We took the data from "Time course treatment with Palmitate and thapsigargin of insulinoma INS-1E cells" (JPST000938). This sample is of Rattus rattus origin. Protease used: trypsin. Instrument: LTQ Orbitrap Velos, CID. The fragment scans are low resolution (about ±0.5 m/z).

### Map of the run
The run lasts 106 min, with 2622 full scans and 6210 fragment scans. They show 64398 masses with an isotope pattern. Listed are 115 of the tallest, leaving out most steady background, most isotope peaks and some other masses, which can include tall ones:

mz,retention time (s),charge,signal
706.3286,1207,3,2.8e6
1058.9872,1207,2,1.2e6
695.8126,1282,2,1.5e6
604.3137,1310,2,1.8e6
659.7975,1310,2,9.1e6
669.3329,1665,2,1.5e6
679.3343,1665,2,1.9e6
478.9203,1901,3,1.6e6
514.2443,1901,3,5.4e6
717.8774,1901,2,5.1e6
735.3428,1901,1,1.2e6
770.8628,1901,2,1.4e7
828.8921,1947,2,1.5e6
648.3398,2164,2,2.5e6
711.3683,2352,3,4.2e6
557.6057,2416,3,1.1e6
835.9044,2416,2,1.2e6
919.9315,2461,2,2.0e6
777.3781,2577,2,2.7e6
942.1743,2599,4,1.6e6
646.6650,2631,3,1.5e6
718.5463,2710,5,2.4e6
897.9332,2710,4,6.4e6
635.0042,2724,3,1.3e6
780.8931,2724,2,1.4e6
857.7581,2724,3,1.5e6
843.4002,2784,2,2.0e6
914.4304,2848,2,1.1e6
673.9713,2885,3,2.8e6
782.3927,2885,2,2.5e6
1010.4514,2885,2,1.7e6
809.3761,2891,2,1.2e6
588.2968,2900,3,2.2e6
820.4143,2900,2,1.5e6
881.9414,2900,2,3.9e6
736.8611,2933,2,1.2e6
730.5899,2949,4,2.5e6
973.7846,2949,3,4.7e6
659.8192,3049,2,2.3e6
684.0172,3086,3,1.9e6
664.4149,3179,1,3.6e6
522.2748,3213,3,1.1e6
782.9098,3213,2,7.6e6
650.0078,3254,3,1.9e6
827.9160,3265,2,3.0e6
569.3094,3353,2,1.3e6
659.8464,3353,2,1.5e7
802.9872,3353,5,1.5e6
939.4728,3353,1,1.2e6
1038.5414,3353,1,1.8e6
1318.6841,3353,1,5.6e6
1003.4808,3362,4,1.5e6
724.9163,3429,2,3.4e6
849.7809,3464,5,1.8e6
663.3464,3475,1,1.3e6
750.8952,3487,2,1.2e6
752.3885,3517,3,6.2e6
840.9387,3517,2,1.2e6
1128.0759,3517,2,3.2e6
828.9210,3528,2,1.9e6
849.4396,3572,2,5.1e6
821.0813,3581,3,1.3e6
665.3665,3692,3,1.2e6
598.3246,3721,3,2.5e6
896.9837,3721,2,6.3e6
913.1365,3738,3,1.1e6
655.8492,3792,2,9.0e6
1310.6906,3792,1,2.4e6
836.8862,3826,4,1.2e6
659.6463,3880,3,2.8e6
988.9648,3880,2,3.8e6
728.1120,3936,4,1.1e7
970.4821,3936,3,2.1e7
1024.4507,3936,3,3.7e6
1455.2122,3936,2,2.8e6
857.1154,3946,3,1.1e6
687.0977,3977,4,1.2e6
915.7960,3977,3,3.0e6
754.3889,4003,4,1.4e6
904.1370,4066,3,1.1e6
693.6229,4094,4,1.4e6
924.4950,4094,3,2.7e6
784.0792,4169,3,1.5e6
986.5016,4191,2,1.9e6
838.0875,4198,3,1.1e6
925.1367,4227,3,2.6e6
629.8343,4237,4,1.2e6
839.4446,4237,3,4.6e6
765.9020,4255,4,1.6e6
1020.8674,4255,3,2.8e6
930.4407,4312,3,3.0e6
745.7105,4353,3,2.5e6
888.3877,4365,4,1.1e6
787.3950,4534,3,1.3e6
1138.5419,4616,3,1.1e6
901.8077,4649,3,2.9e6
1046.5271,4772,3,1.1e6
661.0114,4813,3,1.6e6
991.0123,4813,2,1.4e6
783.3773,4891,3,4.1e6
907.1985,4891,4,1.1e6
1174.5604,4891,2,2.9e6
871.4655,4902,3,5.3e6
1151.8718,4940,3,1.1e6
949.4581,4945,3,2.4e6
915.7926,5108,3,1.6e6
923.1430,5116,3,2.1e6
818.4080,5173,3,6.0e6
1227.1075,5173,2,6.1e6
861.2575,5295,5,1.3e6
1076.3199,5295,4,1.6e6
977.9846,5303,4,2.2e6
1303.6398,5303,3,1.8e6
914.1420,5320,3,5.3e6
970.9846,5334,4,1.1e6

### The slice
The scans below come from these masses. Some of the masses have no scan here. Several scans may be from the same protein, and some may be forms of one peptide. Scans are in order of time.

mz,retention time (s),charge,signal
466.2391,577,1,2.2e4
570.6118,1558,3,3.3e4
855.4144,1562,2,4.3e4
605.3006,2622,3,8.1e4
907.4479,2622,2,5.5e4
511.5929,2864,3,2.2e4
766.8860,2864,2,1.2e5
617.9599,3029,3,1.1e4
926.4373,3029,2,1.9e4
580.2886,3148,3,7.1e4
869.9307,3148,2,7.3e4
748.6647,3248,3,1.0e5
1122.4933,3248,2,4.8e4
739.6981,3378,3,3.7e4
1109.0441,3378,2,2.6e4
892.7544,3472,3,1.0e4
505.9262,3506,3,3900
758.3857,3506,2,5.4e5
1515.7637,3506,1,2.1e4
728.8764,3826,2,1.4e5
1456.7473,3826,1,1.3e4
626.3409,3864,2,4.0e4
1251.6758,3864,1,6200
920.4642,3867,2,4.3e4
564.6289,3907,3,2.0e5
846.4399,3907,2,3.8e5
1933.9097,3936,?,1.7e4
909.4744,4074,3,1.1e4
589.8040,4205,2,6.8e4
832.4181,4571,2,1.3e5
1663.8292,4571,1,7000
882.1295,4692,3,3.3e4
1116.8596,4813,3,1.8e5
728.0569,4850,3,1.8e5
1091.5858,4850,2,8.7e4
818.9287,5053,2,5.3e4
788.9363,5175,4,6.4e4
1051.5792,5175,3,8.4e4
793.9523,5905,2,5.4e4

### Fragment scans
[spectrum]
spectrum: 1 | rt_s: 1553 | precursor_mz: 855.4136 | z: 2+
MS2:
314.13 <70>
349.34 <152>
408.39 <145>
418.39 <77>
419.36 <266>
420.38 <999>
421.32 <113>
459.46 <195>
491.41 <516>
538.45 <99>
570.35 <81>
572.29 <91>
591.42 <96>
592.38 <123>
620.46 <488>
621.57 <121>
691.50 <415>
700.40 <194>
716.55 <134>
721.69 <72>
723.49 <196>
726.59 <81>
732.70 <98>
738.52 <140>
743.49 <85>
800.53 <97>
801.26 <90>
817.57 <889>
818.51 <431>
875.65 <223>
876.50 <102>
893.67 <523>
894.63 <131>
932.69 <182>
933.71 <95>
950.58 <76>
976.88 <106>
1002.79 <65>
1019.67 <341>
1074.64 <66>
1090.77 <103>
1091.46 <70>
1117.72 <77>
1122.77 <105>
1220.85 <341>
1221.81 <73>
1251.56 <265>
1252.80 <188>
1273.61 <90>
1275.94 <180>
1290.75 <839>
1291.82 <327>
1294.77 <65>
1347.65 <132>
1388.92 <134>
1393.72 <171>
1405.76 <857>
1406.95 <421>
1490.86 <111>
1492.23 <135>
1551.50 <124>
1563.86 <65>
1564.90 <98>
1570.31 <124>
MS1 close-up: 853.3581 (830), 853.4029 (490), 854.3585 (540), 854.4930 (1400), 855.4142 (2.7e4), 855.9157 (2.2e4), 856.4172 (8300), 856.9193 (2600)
Proposed peptide: (itraq8)-DAEASDTQEAVNR (0.99)
From: DNA-directed RNA polymerase I subunit RPA34 (Polr1g, A6J8M5, Rattus norvegicus)
Identified fragments: 420.38 (b1); 421.32 (b1 isotope); 459.46 (y4); 491.41 (b2); 570.35 (y5-H2O); 592.38 (a3); 620.46 (b3); 621.57 (b3 isotope); 691.50 (b4); 716.55 (y6); 800.53 (y7-NH3); 817.57 (y7); 818.51 (y7 isotope); 893.67 (b6); 894.63 (b6 isotope); 932.69 (y8); 933.71 (y8 isotope); 1019.67 (y9); 1090.77 (y10); 1122.77 (b8); 1251.56 (b9); 1273.61 (y12-NH3); 1290.75 (y12); 1291.82 (y12 isotope); 1294.77 (a10)

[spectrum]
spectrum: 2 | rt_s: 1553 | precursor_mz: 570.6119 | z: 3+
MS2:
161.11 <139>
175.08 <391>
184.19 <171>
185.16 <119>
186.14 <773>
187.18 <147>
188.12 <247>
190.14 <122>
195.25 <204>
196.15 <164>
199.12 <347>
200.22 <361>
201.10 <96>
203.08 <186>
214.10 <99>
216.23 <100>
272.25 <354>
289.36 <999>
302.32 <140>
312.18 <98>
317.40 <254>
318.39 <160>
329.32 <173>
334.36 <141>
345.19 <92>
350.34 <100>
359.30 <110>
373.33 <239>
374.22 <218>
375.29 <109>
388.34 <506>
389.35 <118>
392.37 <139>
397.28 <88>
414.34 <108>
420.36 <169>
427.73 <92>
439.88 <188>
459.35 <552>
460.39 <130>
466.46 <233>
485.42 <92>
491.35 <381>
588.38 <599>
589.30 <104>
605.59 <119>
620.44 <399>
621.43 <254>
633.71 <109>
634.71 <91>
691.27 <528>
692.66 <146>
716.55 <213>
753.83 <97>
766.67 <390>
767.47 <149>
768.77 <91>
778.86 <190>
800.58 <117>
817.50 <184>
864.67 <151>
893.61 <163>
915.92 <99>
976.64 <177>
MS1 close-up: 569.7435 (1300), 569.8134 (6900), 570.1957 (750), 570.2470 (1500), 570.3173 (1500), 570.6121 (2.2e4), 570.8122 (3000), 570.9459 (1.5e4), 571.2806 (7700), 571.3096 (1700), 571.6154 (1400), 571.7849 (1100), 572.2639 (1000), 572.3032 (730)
The same neutral mass as scan 1, in a different charge state and at about the same time. Recurring here: that scan's b1, b2, b3, y4, y6 and y7.
Proposed peptide: (itraq8)-DAEASDTQEAVNR (0.99)
From: DNA-directed RNA polymerase I subunit RPA34 (Polr1g, A6J8M5, Rattus norvegicus)
Identified fragments: 175.08 (y1); 272.25 (y2-NH3); 289.36 (y2); 388.34 (y3); 389.35 (y3 isotope); 392.37 (a1); 420.36 (b1); 459.35 (y4); 460.39 (y4 isotope); 491.35 (b2); 588.38 (y5); 589.30 (y5 isotope); 620.44 (b3); 716.55 (y6); 817.50 (y7)

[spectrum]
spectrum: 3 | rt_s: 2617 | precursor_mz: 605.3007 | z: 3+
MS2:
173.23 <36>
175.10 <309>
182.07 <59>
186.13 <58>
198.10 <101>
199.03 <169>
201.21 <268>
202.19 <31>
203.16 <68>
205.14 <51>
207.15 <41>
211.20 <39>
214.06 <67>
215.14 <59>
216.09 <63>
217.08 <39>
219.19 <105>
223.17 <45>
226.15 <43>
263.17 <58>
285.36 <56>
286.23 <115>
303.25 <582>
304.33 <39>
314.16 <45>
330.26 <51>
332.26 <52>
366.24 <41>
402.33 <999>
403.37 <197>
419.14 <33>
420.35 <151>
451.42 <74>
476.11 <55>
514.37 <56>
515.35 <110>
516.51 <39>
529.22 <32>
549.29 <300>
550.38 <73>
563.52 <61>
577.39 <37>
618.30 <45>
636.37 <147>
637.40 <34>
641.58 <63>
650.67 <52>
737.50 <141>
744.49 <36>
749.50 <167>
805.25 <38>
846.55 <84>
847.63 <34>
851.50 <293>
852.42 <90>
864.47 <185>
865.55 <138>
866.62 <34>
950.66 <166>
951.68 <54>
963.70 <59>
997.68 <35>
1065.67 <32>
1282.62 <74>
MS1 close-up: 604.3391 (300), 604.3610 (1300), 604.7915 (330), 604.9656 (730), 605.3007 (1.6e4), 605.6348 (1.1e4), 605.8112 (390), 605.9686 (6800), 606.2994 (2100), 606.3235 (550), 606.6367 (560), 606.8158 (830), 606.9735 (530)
Proposed peptide: (itraq8)-DESTNVDM(ox)SLVQR (0.99)
From: Annexin (Anxa11, F7FLB7, Rattus norvegicus)
Identified fragments: 175.10 (y1); 286.23 (y2-NH3); 303.25 (y2); 402.33 (y3); 403.37 (y3 isotope); 420.35 (b1); 515.35 (y4); 516.51 (y4 isotope); 549.29 (b2); 550.38 (b2 isotope); 618.30 (b3-H2O); 636.37 (b3); 637.40 (b3 isotope); 737.50 (b4); 749.50 (y6); 846.55 (y7-H2O); 847.63 (y7-H2O isotope); 851.50 (b5); 852.42 (b5 isotope); 864.47 (y7); 950.66 (b6); 951.68 (b6 isotope); 963.70 (y8); 1065.67 (b7); 1282.62 (b9-NH3)

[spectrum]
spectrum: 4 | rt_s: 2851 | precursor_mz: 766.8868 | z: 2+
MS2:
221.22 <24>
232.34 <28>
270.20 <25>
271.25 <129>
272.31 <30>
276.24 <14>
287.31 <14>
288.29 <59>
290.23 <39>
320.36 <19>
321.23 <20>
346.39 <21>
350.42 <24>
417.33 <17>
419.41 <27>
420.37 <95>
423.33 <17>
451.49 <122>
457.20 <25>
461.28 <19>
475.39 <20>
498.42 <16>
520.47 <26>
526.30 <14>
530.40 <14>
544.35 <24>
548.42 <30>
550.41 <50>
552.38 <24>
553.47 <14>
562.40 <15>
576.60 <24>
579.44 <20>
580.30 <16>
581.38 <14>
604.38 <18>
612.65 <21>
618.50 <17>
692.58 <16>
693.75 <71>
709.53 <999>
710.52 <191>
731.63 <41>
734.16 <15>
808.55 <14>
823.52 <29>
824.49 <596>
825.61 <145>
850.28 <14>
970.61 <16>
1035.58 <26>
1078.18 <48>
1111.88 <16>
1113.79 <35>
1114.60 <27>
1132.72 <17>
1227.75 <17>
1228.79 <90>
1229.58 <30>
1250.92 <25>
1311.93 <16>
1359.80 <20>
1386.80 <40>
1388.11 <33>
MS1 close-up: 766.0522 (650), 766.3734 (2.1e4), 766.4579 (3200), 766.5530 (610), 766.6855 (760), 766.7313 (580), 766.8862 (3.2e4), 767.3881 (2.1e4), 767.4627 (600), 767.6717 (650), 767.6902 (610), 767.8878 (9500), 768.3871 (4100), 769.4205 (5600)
Proposed peptide: (itraq8)-DC(cam)EDPNPLIR (0.99)
From: AP-1 complex subunit beta-1 (Ap1b1, P52303, Rattus norvegicus) (or a close relative)
Identified fragments: 271.25 (y2-NH3); 288.29 (y2); 420.37 (b1); 498.42 (y4); 548.42 (y9-H2O++); 552.38 (a2); 562.40 (b2-H2O); 709.53 (y6); 710.52 (y6 isotope); 824.49 (b4 or y7); 1035.58 (b6); 1113.79 (y9); 1228.79 (b8-NH3)

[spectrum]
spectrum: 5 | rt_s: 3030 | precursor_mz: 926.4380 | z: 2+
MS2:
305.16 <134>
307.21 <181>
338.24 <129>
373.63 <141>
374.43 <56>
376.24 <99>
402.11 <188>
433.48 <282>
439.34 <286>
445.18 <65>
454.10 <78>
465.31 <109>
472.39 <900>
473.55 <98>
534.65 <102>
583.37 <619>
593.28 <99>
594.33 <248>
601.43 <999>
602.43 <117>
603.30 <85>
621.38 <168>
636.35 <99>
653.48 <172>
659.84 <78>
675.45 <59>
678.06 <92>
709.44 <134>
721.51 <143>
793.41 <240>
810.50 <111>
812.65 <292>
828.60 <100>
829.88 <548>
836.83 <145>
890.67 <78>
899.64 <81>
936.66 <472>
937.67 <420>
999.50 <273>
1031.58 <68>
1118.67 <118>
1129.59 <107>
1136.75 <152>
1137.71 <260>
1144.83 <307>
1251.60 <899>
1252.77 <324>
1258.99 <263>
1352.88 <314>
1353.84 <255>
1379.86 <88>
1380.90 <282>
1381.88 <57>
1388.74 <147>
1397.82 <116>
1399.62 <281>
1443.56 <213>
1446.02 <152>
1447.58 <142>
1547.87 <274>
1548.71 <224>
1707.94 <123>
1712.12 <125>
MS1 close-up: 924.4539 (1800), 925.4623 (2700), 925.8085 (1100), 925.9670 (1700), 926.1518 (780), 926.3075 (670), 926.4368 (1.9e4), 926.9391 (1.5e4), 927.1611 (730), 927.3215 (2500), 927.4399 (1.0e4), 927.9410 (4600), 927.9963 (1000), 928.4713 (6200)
Proposed peptide: (itraq8)-C(cam)ENLDSLDEPEAR (0.99)
From: AP-1 complex subunit beta-1 (Ap1b1, P52303, Rattus norvegicus)
Identified fragments: 465.31 (b1); 472.39 (y4); 473.55 (y4 isotope); 594.33 (b2); 601.43 (y5); 602.43 (y5 isotope); 812.65 (y7-NH3); 829.88 (y7); 899.64 (y8-NH3); 936.66 (b5); 1031.58 (y9); 1118.67 (b7-H2O); 1136.75 (b7); 1144.83 (y10); 1251.60 (b8); 1252.77 (b8 isotope); 1258.99 (y11); 1380.90 (b9); 1381.88 (b9 isotope)

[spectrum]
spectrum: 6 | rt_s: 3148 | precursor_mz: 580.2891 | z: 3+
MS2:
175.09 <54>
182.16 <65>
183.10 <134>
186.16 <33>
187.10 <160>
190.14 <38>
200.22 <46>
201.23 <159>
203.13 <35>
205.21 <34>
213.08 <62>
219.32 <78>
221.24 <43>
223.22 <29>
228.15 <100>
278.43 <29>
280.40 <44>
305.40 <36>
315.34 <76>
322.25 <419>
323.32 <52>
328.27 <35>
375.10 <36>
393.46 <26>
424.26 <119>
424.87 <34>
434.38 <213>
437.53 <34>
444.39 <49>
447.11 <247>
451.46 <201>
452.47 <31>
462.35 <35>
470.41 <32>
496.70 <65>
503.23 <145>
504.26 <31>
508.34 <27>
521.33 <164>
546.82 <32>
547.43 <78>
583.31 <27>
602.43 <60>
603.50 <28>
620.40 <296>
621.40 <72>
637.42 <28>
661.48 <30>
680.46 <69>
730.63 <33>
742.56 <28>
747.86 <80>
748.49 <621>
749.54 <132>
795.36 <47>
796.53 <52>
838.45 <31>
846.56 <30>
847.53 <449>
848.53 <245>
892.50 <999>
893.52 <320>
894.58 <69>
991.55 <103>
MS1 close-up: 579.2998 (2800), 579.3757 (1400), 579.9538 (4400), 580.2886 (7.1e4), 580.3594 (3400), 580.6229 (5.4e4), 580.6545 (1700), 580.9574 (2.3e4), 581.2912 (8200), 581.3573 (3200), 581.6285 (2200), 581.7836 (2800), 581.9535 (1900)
Proposed peptide: (itraq8)-ESVQVPDDQDFR (0.99)
From: StAR-related lipid transfer domain containing 10 (Stard10, Q5BJN1, Rattus norvegicus)
Identified fragments: 322.25 (y2); 424.26 (b5++); 434.38 (b1); 447.11 (y7++); 521.33 (b2); 547.43 (y4-H2O); 602.43 (b3-H2O); 603.50 (b3-H2O isotope); 620.40 (b3); 621.40 (b3 isotope); 680.46 (y5); 748.49 (b4); 749.54 (b4 isotope); 795.36 (y6); 847.53 (b5); 848.53 (b5 isotope); 892.50 (y7); 893.52 (y7 isotope); 991.55 (y8)

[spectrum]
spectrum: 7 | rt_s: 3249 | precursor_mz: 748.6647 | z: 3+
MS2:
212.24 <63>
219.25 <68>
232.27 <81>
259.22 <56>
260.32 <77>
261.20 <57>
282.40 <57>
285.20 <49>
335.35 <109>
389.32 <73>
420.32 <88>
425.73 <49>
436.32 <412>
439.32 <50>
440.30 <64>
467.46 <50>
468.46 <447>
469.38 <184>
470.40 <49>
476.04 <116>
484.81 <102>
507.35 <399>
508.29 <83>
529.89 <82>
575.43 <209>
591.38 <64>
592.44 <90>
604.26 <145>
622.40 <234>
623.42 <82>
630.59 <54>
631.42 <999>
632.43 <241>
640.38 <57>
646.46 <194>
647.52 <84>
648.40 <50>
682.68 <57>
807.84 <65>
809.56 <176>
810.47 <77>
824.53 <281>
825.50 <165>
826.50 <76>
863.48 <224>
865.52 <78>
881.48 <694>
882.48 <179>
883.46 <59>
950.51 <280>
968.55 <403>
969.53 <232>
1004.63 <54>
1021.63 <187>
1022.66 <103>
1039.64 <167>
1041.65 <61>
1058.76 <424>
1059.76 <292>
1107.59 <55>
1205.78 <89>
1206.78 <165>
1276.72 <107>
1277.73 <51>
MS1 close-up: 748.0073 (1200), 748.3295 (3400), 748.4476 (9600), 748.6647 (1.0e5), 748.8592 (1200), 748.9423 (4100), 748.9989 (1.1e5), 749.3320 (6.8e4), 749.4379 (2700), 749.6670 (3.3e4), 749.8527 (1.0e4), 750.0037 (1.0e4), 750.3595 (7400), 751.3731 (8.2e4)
Proposed peptide: (itraq8)-YYPSGDAFASGSDDATC(cam)R (0.99)
From: Guanine nucleotide-binding protein subunit beta-5 (Gnb5, P62882, Rattus norvegicus)
Identified fragments: 335.35 (y2); 436.32 (y3); 468.46 (b1); 469.38 (b1 isotope); 476.04 (y9-H2O++); 484.81 (y9++); 507.35 (y4); 508.29 (y4 isotope); 529.89 (b7++); 622.40 (y5); 623.42 (y5 isotope); 631.42 (b2); 632.43 (b2 isotope); 682.68 (b10++); 824.53 (y7); 825.50 (y7 isotope); 863.48 (y8-H2O); 881.48 (y8); 882.48 (y8 isotope); 950.51 (y9-H2O); 968.55 (y9); 969.53 (y9 isotope); 1039.64 (y10); 1058.76 (b7); 1059.76 (b7 isotope); 1205.78 (b8); 1276.72 (b9); 1277.73 (b9 isotope)

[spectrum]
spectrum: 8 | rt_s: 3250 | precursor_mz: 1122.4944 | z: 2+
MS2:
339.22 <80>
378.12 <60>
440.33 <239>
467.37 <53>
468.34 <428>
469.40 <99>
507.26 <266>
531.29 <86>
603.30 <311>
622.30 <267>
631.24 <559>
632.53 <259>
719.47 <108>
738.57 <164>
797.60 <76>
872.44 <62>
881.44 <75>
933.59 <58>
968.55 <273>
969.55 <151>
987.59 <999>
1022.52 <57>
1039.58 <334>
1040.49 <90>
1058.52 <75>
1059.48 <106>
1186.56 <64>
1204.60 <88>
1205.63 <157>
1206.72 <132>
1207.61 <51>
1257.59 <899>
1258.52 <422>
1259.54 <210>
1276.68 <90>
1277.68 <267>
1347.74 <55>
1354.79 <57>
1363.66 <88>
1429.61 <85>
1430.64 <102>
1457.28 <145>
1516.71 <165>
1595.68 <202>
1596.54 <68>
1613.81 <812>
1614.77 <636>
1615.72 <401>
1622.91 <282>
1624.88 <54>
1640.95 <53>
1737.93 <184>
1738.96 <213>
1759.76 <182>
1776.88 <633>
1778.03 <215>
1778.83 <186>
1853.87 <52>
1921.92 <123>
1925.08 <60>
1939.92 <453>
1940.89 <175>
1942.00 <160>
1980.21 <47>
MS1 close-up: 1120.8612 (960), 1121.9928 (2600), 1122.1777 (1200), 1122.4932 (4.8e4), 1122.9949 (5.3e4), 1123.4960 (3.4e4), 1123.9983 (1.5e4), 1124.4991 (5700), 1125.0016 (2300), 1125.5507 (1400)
The same neutral mass as scan 7, in a different charge state and at about the same time. The peaks in common include scan 7's b7, b8, b9, y4, y5, y8, y9 and y10.
Proposed peptide: (itraq8)-YYPSGDAFASGSDDATC(cam)R (0.99)
From: Guanine nucleotide-binding protein subunit beta-5 (Gnb5, P62882, Rattus norvegicus)
Identified fragments: 440.33 (a1); 468.34 (b1); 469.40 (b1 isotope); 507.26 (y4); 603.30 (a2); 622.30 (y5); 631.24 (b2); 719.47 (y6-H2O); 797.60 (b4-H2O); 872.44 (b5); 881.44 (y8); 968.55 (y9); 987.59 (b6); 1022.52 (y10-NH3); 1039.58 (y10); 1040.49 (y10 isotope); 1058.52 (b7); 1186.56 (y11); 1205.63 (b8); 1206.72 (b8 isotope); 1257.59 (y12); 1258.52 (y12 isotope); 1276.68 (b9); 1354.79 (y13-H2O); 1363.66 (b10); 1429.61 (y14); 1516.71 (y15); 1595.68 (y16-H2O); 1596.54 (y16-H2O isotope); 1613.81 (y16); 1614.77 (y16 isotope); 1622.91 (b13); 1737.93 (b14); 1738.96 (b14 isotope); 1759.76 (y17-NH3); 1776.88 (y17); 1778.03 (y17 isotope)

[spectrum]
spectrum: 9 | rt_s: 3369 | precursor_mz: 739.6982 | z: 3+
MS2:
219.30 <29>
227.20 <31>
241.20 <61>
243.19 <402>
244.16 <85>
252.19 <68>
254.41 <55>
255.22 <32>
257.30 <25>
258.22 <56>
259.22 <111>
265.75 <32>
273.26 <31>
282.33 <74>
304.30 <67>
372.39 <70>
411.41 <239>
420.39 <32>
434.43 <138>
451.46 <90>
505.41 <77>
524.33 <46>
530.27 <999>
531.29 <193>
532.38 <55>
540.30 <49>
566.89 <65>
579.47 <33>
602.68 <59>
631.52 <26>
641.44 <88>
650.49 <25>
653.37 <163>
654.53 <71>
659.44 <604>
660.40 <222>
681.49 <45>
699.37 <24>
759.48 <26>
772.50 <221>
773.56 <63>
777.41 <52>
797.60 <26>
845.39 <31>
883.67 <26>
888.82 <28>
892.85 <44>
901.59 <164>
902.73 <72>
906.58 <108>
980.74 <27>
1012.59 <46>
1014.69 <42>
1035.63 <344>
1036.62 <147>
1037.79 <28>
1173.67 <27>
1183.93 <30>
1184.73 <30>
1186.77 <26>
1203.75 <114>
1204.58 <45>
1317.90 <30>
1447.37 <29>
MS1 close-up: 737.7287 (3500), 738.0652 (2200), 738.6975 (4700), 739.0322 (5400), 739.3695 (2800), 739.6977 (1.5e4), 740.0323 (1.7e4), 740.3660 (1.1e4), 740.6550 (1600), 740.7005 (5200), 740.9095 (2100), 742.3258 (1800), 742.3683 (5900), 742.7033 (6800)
Proposed peptide: (itraq8)-EAGSQEEPALELEPEER (0.99)
From: Formin homology 2 domain containing 3 (Fhod3, F1LRX2, Rattus norvegicus)
Identified fragments: 265.75 (y4++); 304.30 (y2); 434.43 (b1); 451.46 (y7++); 505.41 (b2); 530.27 (y4); 531.29 (y4 isotope); 566.89 (b8++); 631.52 (b4-H2O); 641.44 (y5-H2O); 659.44 (y5); 660.40 (y5 isotope); 759.48 (b5-H2O); 772.50 (y6); 773.56 (y6 isotope); 777.41 (b5); 901.59 (y7); 902.73 (y7 isotope); 906.58 (b6); 1014.69 (y8); 1035.63 (b7); 1036.62 (b7 isotope); 1203.75 (b9); 1204.58 (b9 isotope)

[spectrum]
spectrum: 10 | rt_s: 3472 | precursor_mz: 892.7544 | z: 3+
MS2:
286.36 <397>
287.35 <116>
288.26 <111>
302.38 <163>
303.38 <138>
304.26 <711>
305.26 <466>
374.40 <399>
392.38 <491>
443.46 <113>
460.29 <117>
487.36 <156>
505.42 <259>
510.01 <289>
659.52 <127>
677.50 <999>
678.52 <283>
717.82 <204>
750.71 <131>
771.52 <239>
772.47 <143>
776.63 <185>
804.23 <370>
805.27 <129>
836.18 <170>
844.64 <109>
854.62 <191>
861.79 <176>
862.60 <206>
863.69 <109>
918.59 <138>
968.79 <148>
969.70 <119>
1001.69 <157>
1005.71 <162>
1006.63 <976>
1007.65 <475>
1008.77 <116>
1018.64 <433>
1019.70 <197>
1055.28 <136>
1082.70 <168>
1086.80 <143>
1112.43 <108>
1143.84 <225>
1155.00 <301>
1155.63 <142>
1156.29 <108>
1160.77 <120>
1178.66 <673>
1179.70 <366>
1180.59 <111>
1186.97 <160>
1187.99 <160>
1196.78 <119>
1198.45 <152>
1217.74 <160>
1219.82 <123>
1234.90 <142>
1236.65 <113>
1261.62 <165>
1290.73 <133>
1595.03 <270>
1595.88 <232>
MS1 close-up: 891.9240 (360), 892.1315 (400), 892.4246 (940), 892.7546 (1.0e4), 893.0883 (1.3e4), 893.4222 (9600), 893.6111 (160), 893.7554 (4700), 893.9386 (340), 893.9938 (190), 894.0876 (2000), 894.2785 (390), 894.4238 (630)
Proposed peptide: (itraq8)-SLGDVDDGDTVTDFM(ox)AQERER (0.90)
From: Ribosome-releasing factor 2, mitochondrial (Gfm2, Q5BJP6, Rattus norvegicus)
Identified fragments: 304.26 (y2); 392.38 (b1); 460.29 (y3); 487.36 (b2-H2O); 505.42 (b2); 659.52 (b4-H2O); 677.50 (b4); 678.52 (b4 isotope); 771.52 (y6-NH3); 772.47 (y6-NH3 isotope); 776.63 (b5); 836.18 (y14++); 862.60 (b14-H2O++); 918.59 (y7-NH3); 1006.63 (b7); 1007.65 (b7 isotope); 1082.70 (y8); 1086.80 (y19++); 1178.66 (b9); 1179.70 (b9 isotope)

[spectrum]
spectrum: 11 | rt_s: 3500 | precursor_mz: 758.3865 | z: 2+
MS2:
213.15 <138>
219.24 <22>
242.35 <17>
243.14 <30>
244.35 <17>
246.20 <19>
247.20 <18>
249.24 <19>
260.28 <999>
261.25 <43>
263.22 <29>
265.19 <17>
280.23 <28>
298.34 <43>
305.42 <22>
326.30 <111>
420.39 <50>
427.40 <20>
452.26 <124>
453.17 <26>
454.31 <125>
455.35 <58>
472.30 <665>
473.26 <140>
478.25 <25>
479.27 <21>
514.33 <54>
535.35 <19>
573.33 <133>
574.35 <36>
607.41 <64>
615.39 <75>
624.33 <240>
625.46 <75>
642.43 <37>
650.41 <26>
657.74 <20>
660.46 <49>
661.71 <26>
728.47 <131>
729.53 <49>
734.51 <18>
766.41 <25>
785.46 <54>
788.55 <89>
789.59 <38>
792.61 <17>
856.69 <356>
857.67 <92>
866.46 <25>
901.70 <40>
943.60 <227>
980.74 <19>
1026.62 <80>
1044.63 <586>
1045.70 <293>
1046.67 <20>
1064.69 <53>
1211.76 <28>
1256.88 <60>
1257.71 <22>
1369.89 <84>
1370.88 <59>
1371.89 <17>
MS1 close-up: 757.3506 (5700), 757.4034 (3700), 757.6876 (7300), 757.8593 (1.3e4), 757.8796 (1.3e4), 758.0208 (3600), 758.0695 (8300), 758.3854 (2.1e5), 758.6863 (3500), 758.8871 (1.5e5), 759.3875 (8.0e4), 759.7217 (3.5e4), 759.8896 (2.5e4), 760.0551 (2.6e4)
Proposed peptide: (itraq8)-M(ox)YLGASTPDLQ (0.99)
From: Sulfiredoxin-1 (Srxn1, A6KHM1, Rattus norvegicus)
Identified fragments: 243.14 (y2-NH3); 260.28 (y2); 452.26 (b1); 453.17 (b1 isotope); 454.31 (y4-H2O); 472.30 (y4); 473.26 (y4 isotope); 573.33 (y5); 574.35 (y5 isotope); 615.39 (b2); 642.43 (y6-H2O); 660.46 (y6); 728.47 (b3); 729.53 (b3 isotope); 785.46 (b4); 788.55 (y8); 789.59 (y8 isotope); 856.69 (b5); 857.67 (b5 isotope); 901.70 (y9); 943.60 (b6); 1026.62 (b7-H2O); 1044.63 (b7); 1045.70 (b7 isotope); 1064.69 (y10); 1369.89 (b10); 1370.88 (b10 isotope)

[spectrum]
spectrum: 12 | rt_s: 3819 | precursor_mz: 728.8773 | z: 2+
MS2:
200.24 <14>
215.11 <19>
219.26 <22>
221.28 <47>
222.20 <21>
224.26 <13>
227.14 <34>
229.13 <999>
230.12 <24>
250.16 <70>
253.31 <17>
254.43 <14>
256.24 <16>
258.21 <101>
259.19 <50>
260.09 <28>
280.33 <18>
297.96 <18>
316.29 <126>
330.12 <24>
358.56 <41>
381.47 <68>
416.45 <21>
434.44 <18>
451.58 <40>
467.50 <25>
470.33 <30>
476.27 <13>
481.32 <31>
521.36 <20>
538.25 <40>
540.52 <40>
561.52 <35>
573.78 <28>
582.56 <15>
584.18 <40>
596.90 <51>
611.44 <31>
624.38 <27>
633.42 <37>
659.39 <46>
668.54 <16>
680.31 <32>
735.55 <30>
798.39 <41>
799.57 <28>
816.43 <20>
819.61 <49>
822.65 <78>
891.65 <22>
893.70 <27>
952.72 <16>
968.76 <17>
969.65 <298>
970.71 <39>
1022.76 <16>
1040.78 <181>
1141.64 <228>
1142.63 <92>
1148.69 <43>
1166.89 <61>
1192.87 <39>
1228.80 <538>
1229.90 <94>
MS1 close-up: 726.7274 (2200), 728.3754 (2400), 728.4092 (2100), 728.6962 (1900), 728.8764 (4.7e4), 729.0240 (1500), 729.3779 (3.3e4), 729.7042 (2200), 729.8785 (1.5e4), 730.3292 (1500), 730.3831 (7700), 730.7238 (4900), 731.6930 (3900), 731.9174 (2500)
Proposed peptide: (itraq8)-EATESFATSPL (0.99)
From: Pyruvate kinase PKLR (Pklr, P12928, Rattus norvegicus)
Identified fragments: 229.13 (y2); 316.29 (y3); 470.33 (y5-H2O); 735.55 (b4); 822.65 (b5); 969.65 (b6); 970.71 (b6 isotope); 1040.78 (b7); 1141.64 (b8); 1142.63 (b8 isotope); 1228.80 (b9); 1229.90 (b9 isotope)

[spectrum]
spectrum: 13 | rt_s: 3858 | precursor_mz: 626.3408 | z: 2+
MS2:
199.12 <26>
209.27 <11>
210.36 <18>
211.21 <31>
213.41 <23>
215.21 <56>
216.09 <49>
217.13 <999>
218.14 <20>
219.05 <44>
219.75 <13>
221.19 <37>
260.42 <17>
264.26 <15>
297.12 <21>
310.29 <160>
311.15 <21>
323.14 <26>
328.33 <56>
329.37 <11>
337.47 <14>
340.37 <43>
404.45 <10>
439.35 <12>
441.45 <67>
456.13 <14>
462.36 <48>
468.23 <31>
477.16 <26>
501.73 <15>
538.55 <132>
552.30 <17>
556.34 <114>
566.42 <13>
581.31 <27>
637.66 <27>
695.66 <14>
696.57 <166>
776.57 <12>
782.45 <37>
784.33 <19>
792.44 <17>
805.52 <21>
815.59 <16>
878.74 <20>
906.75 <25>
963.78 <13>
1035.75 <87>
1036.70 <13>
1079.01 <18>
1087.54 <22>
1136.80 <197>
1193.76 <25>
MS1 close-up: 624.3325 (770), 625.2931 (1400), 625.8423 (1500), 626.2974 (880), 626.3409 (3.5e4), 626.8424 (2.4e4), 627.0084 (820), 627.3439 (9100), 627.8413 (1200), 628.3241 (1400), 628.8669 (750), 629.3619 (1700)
Proposed peptide: (itraq8)-YEVPLETP (0.95)
From: Lysosomal alpha-glucosidase (Gaa, Q6P7A9, Rattus norvegicus)
Identified fragments: 199.12 (y2-H2O); 217.13 (y2); 328.33 (y3-H2O); 441.45 (y4-H2O); 538.55 (y5-H2O); 556.34 (y5); 637.66 (y6-H2O); 696.57 (b3); 906.75 (b5); 1035.75 (b6); 1036.70 (b6 isotope); 1136.80 (b7)

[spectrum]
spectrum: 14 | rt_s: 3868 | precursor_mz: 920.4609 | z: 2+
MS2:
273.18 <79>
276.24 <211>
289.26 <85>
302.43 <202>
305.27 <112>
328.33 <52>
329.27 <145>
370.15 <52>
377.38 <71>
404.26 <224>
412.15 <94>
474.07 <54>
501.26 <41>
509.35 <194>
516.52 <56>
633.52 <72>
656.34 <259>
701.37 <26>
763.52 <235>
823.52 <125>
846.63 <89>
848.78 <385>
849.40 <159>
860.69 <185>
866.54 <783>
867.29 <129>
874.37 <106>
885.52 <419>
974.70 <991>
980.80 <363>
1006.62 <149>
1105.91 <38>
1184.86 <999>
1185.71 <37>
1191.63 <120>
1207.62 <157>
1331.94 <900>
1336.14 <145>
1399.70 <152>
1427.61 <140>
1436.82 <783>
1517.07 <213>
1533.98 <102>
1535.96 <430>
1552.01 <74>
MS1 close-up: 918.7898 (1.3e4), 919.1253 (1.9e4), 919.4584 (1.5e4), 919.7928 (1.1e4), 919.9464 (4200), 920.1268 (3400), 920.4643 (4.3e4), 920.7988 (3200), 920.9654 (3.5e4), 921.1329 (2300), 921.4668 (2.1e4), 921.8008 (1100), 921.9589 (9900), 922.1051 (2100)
Proposed peptide: (itraq8)-VTQQVNPIFSDC(cam)Q (0.99)
From: GMP reductase (Gmpr2, A0A0G2JX25, Rattus norvegicus)
Identified fragments: 289.26 (y2-H2O); 404.26 (y3-H2O); 509.35 (y4); 633.52 (b3); 656.34 (y5); 849.40 (y7-NH3); 860.69 (b5); 866.54 (y7); 974.70 (b6); 980.80 (y8); 1184.86 (b8); 1185.71 (b8 isotope); 1207.62 (y10); 1331.94 (b9); 1436.82 (y12); 1533.98 (b11)

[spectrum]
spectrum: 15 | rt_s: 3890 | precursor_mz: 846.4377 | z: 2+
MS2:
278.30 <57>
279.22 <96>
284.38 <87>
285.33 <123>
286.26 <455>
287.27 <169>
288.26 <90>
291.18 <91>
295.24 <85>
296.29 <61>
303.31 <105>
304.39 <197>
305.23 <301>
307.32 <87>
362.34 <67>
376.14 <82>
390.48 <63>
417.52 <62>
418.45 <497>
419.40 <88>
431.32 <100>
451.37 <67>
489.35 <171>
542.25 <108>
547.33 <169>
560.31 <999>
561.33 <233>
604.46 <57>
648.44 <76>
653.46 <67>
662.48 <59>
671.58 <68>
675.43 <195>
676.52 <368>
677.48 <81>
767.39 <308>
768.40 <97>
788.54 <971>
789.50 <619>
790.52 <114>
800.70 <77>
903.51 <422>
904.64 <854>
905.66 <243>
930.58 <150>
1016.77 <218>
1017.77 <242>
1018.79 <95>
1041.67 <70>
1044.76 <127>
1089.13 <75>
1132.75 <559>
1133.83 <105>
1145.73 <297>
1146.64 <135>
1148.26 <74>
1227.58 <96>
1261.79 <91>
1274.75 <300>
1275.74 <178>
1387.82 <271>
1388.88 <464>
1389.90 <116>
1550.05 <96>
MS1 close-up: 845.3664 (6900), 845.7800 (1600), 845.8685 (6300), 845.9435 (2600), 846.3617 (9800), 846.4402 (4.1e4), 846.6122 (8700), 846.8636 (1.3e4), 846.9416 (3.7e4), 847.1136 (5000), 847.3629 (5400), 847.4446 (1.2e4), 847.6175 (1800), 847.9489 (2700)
Proposed peptide: (itraq8)-LEELDLDEQQR (0.99)
From: Dual specificity mitogen-activated protein kinase kinase 2 (Map2k2, P36506, Rattus norvegicus)
Identified fragments: 285.33 (y2-H2O); 286.26 (y2-NH3); 303.31 (y2); 390.48 (a1); 418.45 (b1); 419.40 (b1 isotope); 431.32 (y3); 547.33 (b2); 560.31 (y4); 561.33 (y4 isotope); 648.44 (a3); 675.43 (y5); 676.52 (b3); 677.48 (b3 isotope); 788.54 (y6); 903.51 (y7); 904.64 (b5); 905.66 (b5 isotope); 1016.77 (y8); 1017.77 (b6); 1018.79 (b6 isotope); 1132.75 (b7); 1133.83 (b7 isotope); 1145.73 (y9); 1146.64 (y9 isotope); 1261.79 (b8); 1274.75 (y10); 1275.74 (y10 isotope)

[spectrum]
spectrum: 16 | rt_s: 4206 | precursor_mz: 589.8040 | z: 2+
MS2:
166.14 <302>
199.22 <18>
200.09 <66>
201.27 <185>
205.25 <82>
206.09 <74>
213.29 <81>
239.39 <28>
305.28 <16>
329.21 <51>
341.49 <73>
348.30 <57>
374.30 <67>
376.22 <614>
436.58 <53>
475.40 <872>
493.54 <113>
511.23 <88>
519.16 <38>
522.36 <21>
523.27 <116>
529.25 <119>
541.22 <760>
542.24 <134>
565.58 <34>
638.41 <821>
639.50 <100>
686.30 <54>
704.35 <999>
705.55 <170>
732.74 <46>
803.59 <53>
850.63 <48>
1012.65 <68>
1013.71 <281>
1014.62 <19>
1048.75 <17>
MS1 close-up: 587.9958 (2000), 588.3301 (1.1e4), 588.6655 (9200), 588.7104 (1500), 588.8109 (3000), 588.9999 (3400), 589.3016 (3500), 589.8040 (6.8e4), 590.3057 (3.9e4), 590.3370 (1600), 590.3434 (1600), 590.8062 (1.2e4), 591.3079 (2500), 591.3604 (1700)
Proposed peptide: (itraq8)-AVYPDYF (0.98)
From: NADH dehydrogenase [ubiquinone] 1 beta subcomplex subunit 9 (Ndufb9, B5DER0, Rattus norvegicus)
Identified fragments: 166.14 (y1); 329.21 (y2); 348.30 (a1); 376.22 (b1); 475.40 (b2); 523.27 (y4-H2O); 541.22 (y4); 542.24 (y4 isotope); 638.41 (b3); 639.50 (b3 isotope); 686.30 (y5-H2O); 704.35 (y5); 803.59 (y6); 850.63 (b5); 1013.71 (b6); 1014.62 (b6 isotope)

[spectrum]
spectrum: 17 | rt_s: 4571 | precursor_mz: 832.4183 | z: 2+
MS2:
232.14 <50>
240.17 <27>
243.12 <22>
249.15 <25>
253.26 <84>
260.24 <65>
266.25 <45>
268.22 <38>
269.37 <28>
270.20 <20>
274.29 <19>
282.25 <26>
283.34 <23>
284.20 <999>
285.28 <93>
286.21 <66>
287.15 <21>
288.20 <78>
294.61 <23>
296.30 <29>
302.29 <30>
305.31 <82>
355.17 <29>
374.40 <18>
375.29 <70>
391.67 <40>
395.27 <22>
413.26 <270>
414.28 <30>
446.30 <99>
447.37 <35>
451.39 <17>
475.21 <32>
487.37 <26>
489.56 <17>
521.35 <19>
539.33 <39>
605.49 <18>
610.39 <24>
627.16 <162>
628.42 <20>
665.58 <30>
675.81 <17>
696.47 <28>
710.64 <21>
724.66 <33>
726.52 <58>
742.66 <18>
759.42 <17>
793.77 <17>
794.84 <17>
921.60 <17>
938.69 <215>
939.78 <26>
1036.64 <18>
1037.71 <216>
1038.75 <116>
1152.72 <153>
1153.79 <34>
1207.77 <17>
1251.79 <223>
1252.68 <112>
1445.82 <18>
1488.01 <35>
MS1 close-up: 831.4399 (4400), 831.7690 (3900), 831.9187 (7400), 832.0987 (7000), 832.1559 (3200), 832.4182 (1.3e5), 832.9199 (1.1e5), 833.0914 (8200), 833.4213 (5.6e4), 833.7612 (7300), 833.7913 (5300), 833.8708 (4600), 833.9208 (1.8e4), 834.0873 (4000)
Proposed peptide: (itraq8)-SFANTLVDVC(cam)AY (0.99)
From: 26S proteasome non-ATPase regulatory subunit 2 (Psmd2, Q4FZT9, Rattus norvegicus)
Identified fragments: 253.26 (y2); 395.27 (y3-H2O); 413.26 (y3); 414.28 (y3 isotope); 539.33 (b2); 610.39 (b3); 627.16 (y5); 696.47 (a4); 726.52 (y6); 921.60 (b6-NH3); 938.69 (b6); 939.78 (b6 isotope); 1037.71 (b7); 1038.75 (b7 isotope); 1152.72 (b8); 1153.79 (b8 isotope); 1251.79 (b9); 1252.68 (b9 isotope)

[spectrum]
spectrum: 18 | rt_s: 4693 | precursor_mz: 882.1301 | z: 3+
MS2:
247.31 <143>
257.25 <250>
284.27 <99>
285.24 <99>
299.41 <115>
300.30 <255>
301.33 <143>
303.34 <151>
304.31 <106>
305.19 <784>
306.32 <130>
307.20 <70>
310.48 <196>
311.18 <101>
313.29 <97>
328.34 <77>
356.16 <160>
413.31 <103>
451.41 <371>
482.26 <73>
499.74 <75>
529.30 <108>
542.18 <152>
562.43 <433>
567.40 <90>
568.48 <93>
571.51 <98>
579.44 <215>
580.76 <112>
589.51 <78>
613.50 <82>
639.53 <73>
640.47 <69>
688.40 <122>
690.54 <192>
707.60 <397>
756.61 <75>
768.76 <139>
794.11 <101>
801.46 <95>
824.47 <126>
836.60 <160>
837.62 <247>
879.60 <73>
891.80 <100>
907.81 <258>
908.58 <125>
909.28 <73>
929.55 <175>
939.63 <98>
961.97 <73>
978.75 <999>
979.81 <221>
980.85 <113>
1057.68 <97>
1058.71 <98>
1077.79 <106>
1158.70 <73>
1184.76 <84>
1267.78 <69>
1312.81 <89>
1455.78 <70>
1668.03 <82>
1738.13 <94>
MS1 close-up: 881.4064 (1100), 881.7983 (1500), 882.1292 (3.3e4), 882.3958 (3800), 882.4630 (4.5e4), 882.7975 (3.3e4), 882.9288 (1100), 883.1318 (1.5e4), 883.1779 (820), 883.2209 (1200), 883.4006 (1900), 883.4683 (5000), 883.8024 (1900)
Proposed peptide: (ac)-AELGEADEAELQRLVAAEQQK(itraq8) (0.99)
From: Mitochondrial import inner membrane translocase subunit Tim8 B (Timm8b, P62078, Rattus norvegicus)
Identified fragments: 328.34 (a3); 356.16 (b3); 413.31 (b4); 451.41 (y1); 529.30 (b10++); 542.18 (b5); 562.43 (y2-NH3); 579.44 (y2); 613.50 (b6); 690.54 (y3-NH3); 707.60 (y3); 836.60 (y4); 907.81 (y5); 978.75 (y6); 979.81 (y6 isotope); 1057.68 (b10); 1077.79 (y7); 1738.13 (b16)

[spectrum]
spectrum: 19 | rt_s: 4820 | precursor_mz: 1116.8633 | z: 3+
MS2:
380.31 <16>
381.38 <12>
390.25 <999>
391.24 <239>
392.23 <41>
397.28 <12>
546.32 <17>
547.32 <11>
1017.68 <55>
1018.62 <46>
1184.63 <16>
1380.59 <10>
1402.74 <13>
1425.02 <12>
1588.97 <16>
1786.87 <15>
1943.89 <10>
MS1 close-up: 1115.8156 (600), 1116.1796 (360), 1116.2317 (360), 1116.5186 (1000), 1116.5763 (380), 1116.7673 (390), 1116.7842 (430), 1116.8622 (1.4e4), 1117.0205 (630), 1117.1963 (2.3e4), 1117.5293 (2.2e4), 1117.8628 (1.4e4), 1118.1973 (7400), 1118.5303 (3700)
Proposed peptide: (itraq8)-AVAGEADVPFYYASGSEFDEM(ox)FVGVGASR (0.60)
From: ATP-dependent zinc metalloprotease YME1L1 (Yme1l1, Q925S8, Rattus norvegicus), if the peptide is right
Identified fragments: 390.25 (y4); 391.24 (y4 isotope); 1017.68 (b8)

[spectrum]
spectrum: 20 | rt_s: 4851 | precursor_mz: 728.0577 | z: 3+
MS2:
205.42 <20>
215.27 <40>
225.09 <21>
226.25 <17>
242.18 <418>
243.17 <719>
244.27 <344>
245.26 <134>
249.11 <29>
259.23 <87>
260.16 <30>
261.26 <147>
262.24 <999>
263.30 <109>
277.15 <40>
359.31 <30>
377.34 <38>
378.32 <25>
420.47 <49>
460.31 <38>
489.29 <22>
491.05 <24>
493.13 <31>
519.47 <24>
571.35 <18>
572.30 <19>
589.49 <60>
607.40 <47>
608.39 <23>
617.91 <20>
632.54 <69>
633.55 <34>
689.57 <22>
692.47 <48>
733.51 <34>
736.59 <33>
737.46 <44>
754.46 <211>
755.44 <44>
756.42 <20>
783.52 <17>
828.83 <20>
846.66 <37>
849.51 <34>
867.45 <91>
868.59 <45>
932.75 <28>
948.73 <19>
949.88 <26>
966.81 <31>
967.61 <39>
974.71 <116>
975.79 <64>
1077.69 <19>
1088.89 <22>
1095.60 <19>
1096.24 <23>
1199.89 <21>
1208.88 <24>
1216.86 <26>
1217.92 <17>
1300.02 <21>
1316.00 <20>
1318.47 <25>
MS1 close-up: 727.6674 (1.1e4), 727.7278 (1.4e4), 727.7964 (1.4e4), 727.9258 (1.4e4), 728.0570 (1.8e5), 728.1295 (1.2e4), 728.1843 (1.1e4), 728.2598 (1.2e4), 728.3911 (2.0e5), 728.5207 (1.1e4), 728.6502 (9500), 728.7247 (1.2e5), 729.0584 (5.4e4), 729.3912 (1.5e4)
Proposed peptide: (itraq8)-DVLTLQLEVLM(ox)ETDSR (0.99)
From: Lysosomal alpha-glucosidase (Gaa, Q6P7A9, Rattus norvegicus)
Identified fragments: 262.24 (y2); 359.31 (y3-H2O); 377.34 (y3); 420.47 (b1); 460.31 (y4-H2O); 519.47 (b2); 607.40 (y5); 608.39 (y5 isotope); 632.54 (b3); 633.55 (b3 isotope); 733.51 (b4); 737.46 (y6-NH3); 754.46 (y6); 755.44 (y6 isotope); 846.66 (b5); 849.51 (y7-H2O); 867.45 (y7); 868.59 (y7 isotope); 974.71 (b6); 975.79 (b6 isotope); 1095.60 (y9); 1216.86 (b8); 1217.92 (b8 isotope); 1316.00 (b9)

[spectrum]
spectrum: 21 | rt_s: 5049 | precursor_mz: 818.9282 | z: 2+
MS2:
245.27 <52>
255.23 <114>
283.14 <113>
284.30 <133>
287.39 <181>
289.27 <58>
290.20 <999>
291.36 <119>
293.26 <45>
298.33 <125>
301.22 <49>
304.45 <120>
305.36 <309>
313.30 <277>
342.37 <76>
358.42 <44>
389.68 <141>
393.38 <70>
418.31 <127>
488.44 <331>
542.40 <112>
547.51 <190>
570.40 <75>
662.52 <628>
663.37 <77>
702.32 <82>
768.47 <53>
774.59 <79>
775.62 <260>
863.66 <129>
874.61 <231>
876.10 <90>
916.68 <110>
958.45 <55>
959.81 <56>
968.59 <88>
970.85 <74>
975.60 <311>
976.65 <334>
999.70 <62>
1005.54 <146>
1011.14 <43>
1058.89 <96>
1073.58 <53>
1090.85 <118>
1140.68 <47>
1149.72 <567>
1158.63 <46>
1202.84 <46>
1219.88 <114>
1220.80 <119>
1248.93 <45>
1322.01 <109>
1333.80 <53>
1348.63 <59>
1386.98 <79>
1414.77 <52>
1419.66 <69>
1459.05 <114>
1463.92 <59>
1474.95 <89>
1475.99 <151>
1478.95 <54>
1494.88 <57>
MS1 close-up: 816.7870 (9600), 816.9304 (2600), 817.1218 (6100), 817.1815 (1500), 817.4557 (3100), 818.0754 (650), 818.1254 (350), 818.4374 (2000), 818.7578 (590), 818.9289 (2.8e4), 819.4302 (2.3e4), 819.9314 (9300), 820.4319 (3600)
Proposed peptide: (itraq8)-LEDLVC(cam)DVVDR (0.99)
From: Asparagine--tRNA ligase, cytoplasmic (Nars1, F1LPV0, Rattus norvegicus)
Identified fragments: 290.20 (y2); 293.26 (y5-H2O++); 418.31 (b1); 488.44 (y4); 547.51 (b2); 662.52 (b3); 663.37 (b3 isotope); 775.62 (b4); 874.61 (b5); 975.60 (y8); 1073.58 (y9-NH3); 1090.85 (y9); 1149.72 (b7); 1219.88 (y10); 1220.80 (a8); 1248.93 (b8)

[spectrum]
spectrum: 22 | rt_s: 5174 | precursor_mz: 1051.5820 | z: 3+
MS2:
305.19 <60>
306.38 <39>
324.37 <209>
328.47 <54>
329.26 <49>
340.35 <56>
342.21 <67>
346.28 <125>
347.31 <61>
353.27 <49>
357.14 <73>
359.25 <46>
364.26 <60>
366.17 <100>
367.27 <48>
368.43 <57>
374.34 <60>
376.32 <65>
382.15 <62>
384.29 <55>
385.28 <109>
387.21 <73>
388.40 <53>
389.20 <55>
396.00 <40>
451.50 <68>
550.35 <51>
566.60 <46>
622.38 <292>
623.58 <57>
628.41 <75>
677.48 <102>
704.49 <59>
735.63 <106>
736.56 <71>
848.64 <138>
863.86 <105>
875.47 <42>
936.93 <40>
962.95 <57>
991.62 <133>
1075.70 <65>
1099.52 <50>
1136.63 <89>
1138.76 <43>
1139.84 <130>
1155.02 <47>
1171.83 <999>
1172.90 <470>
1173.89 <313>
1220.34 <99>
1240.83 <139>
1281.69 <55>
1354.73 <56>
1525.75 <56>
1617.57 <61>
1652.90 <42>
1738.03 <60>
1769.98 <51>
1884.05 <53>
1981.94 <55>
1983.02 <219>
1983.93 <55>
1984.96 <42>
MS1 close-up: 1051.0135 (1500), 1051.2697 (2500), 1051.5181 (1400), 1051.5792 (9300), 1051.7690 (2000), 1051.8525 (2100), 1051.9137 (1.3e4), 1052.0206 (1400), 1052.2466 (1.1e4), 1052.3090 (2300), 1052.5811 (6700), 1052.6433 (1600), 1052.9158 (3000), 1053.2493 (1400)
Proposed peptide: (itraq8)-EELDSLM(ox)TDETIANVPILILGNK(itraq8) (0.90)
From: Small COPII coat GTPase SAR1B (Sar1b, Q5HZY2, Rattus norvegicus)
Identified fragments: 368.43 (y4++); 451.50 (y1); 622.38 (y3); 623.58 (y3 isotope); 735.63 (y4); 848.64 (y5); 991.62 (b6); 1171.83 (y8); 1172.90 (y8 isotope); 1354.73 (b9); 1981.94 (b15)

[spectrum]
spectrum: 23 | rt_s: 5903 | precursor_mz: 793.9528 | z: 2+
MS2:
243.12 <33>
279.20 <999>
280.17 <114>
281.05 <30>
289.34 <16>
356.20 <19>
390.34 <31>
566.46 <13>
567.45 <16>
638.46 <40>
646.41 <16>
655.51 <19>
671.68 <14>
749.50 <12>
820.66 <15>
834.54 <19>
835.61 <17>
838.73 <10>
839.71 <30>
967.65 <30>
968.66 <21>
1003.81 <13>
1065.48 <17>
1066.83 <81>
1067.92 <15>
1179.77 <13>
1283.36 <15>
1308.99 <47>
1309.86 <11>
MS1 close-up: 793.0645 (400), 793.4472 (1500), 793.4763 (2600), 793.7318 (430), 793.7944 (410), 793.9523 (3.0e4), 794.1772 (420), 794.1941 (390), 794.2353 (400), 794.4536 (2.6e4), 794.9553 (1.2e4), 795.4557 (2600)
Proposed peptide: (itraq8)-GLYSIEVLELF (0.99)
From: Nucleolar protein 11 (Nol11, A0A0G2K1A9, Rattus norvegicus)
Identified fragments: 279.20 (y2); 390.34 (y3-H2O); 638.46 (b3); 967.65 (b6); 968.66 (b6 isotope); 1066.83 (b7); 1067.92 (b7 isotope); 1179.77 (b8); 1308.99 (b9); 1309.86 (b9 isotope)

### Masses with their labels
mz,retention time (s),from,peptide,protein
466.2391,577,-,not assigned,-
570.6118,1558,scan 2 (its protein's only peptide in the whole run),(itraq8)-DAEASDTQEAVNR,Polr1g (rests on one peptide)
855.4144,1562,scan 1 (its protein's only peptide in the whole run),(itraq8)-DAEASDTQEAVNR,Polr1g (rests on one peptide)
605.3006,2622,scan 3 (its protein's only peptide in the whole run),(itraq8)-DESTNVDM(ox)SLVQR,Anxa11 (rests on one peptide)
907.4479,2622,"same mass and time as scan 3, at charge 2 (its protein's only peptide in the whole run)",(itraq8)-DESTNVDM(ox)SLVQR,Anxa11 (rests on one peptide)
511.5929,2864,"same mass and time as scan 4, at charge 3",(itraq8)-DC(cam)EDPNPLIR,Ap1b1 (or a close relative)
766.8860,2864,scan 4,(itraq8)-DC(cam)EDPNPLIR,Ap1b1 (or a close relative)
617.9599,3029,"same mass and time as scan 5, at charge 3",(itraq8)-C(cam)ENLDSLDEPEAR,Ap1b1
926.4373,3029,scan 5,(itraq8)-C(cam)ENLDSLDEPEAR,Ap1b1
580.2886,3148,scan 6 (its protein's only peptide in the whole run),(itraq8)-ESVQVPDDQDFR,Stard10 (rests on one peptide)
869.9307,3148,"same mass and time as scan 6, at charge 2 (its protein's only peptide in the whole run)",(itraq8)-ESVQVPDDQDFR,Stard10 (rests on one peptide)
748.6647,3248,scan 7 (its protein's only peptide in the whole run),(itraq8)-YYPSGDAFASGSDDATC(cam)R,Gnb5 (rests on one peptide)
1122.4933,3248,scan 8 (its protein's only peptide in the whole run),(itraq8)-YYPSGDAFASGSDDATC(cam)R,Gnb5 (rests on one peptide)
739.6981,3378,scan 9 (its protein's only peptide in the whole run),(itraq8)-EAGSQEEPALELEPEER,Fhod3 (rests on one peptide)
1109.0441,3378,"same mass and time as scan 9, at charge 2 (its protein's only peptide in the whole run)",(itraq8)-EAGSQEEPALELEPEER,Fhod3 (rests on one peptide)
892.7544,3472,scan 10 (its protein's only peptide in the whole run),(itraq8)-SLGDVDDGDTVTDFM(ox)AQERER,Gfm2 (rests on one peptide)
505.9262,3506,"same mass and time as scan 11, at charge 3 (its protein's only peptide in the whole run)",(itraq8)-M(ox)YLGASTPDLQ,Srxn1 (rests on one peptide)
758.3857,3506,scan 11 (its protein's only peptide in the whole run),(itraq8)-M(ox)YLGASTPDLQ,Srxn1 (rests on one peptide)
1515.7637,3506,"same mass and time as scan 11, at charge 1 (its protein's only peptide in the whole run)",(itraq8)-M(ox)YLGASTPDLQ,Srxn1 (rests on one peptide)
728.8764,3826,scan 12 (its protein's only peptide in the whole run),(itraq8)-EATESFATSPL,Pklr (rests on one peptide)
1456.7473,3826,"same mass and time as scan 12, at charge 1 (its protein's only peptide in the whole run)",(itraq8)-EATESFATSPL,Pklr (rests on one peptide)
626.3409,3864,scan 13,(itraq8)-YEVPLETP,Gaa
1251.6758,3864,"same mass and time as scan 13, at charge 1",(itraq8)-YEVPLETP,Gaa
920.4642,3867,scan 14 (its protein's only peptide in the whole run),(itraq8)-VTQQVNPIFSDC(cam)Q,Gmpr2 (rests on one peptide)
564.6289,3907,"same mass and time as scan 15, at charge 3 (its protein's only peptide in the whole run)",(itraq8)-LEELDLDEQQR,Map2k2 (rests on one peptide)
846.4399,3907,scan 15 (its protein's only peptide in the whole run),(itraq8)-LEELDLDEQQR,Map2k2 (rests on one peptide)
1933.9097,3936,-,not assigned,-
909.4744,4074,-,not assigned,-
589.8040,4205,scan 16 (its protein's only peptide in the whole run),(itraq8)-AVYPDYF,Ndufb9 (rests on one peptide)
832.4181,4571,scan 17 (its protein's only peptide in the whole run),(itraq8)-SFANTLVDVC(cam)AY,Psmd2 (rests on one peptide)
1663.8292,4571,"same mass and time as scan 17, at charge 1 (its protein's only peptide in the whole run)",(itraq8)-SFANTLVDVC(cam)AY,Psmd2 (rests on one peptide)
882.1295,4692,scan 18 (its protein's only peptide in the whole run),(ac)-AELGEADEAELQRLVAAEQQK(itraq8),Timm8b (rests on one peptide)
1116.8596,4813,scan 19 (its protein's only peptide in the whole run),(itraq8)-AVAGEADVPFYYASGSEFDEM(ox)FVGVGASR (uncertain),"Yme1l1, if the peptide is right (rests on one peptide)"
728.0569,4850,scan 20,(itraq8)-DVLTLQLEVLM(ox)ETDSR,Gaa
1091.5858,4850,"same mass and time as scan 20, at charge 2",(itraq8)-DVLTLQLEVLM(ox)ETDSR,Gaa
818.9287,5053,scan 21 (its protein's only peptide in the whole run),(itraq8)-LEDLVC(cam)DVVDR,Nars1 (rests on one peptide)
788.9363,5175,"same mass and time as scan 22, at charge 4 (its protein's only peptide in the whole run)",(itraq8)-EELDSLM(ox)TDETIANVPILILGNK(itraq8),Sar1b (rests on one peptide)
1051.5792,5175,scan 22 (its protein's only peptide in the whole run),(itraq8)-EELDSLM(ox)TDETIANVPILILGNK(itraq8),Sar1b (rests on one peptide)
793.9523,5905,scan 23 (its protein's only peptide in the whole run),(itraq8)-GLYSIEVLELF,Nol11 (rests on one peptide)

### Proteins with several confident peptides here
- Scans 4 and 5: 2 peptides of AP-1 complex subunit beta-1 (Ap1b1, P52303, Rattus norvegicus). These scans cover residues 94-103 and 433-445 of its 949 residues. 1 of the peptides could also come from a close relative.
- Scans 13 and 20: 2 peptides of Lysosomal alpha-glucosidase (Gaa, Q6P7A9, Rattus norvegicus). These scans cover residues 163-178 and 191-198 of its 953 residues.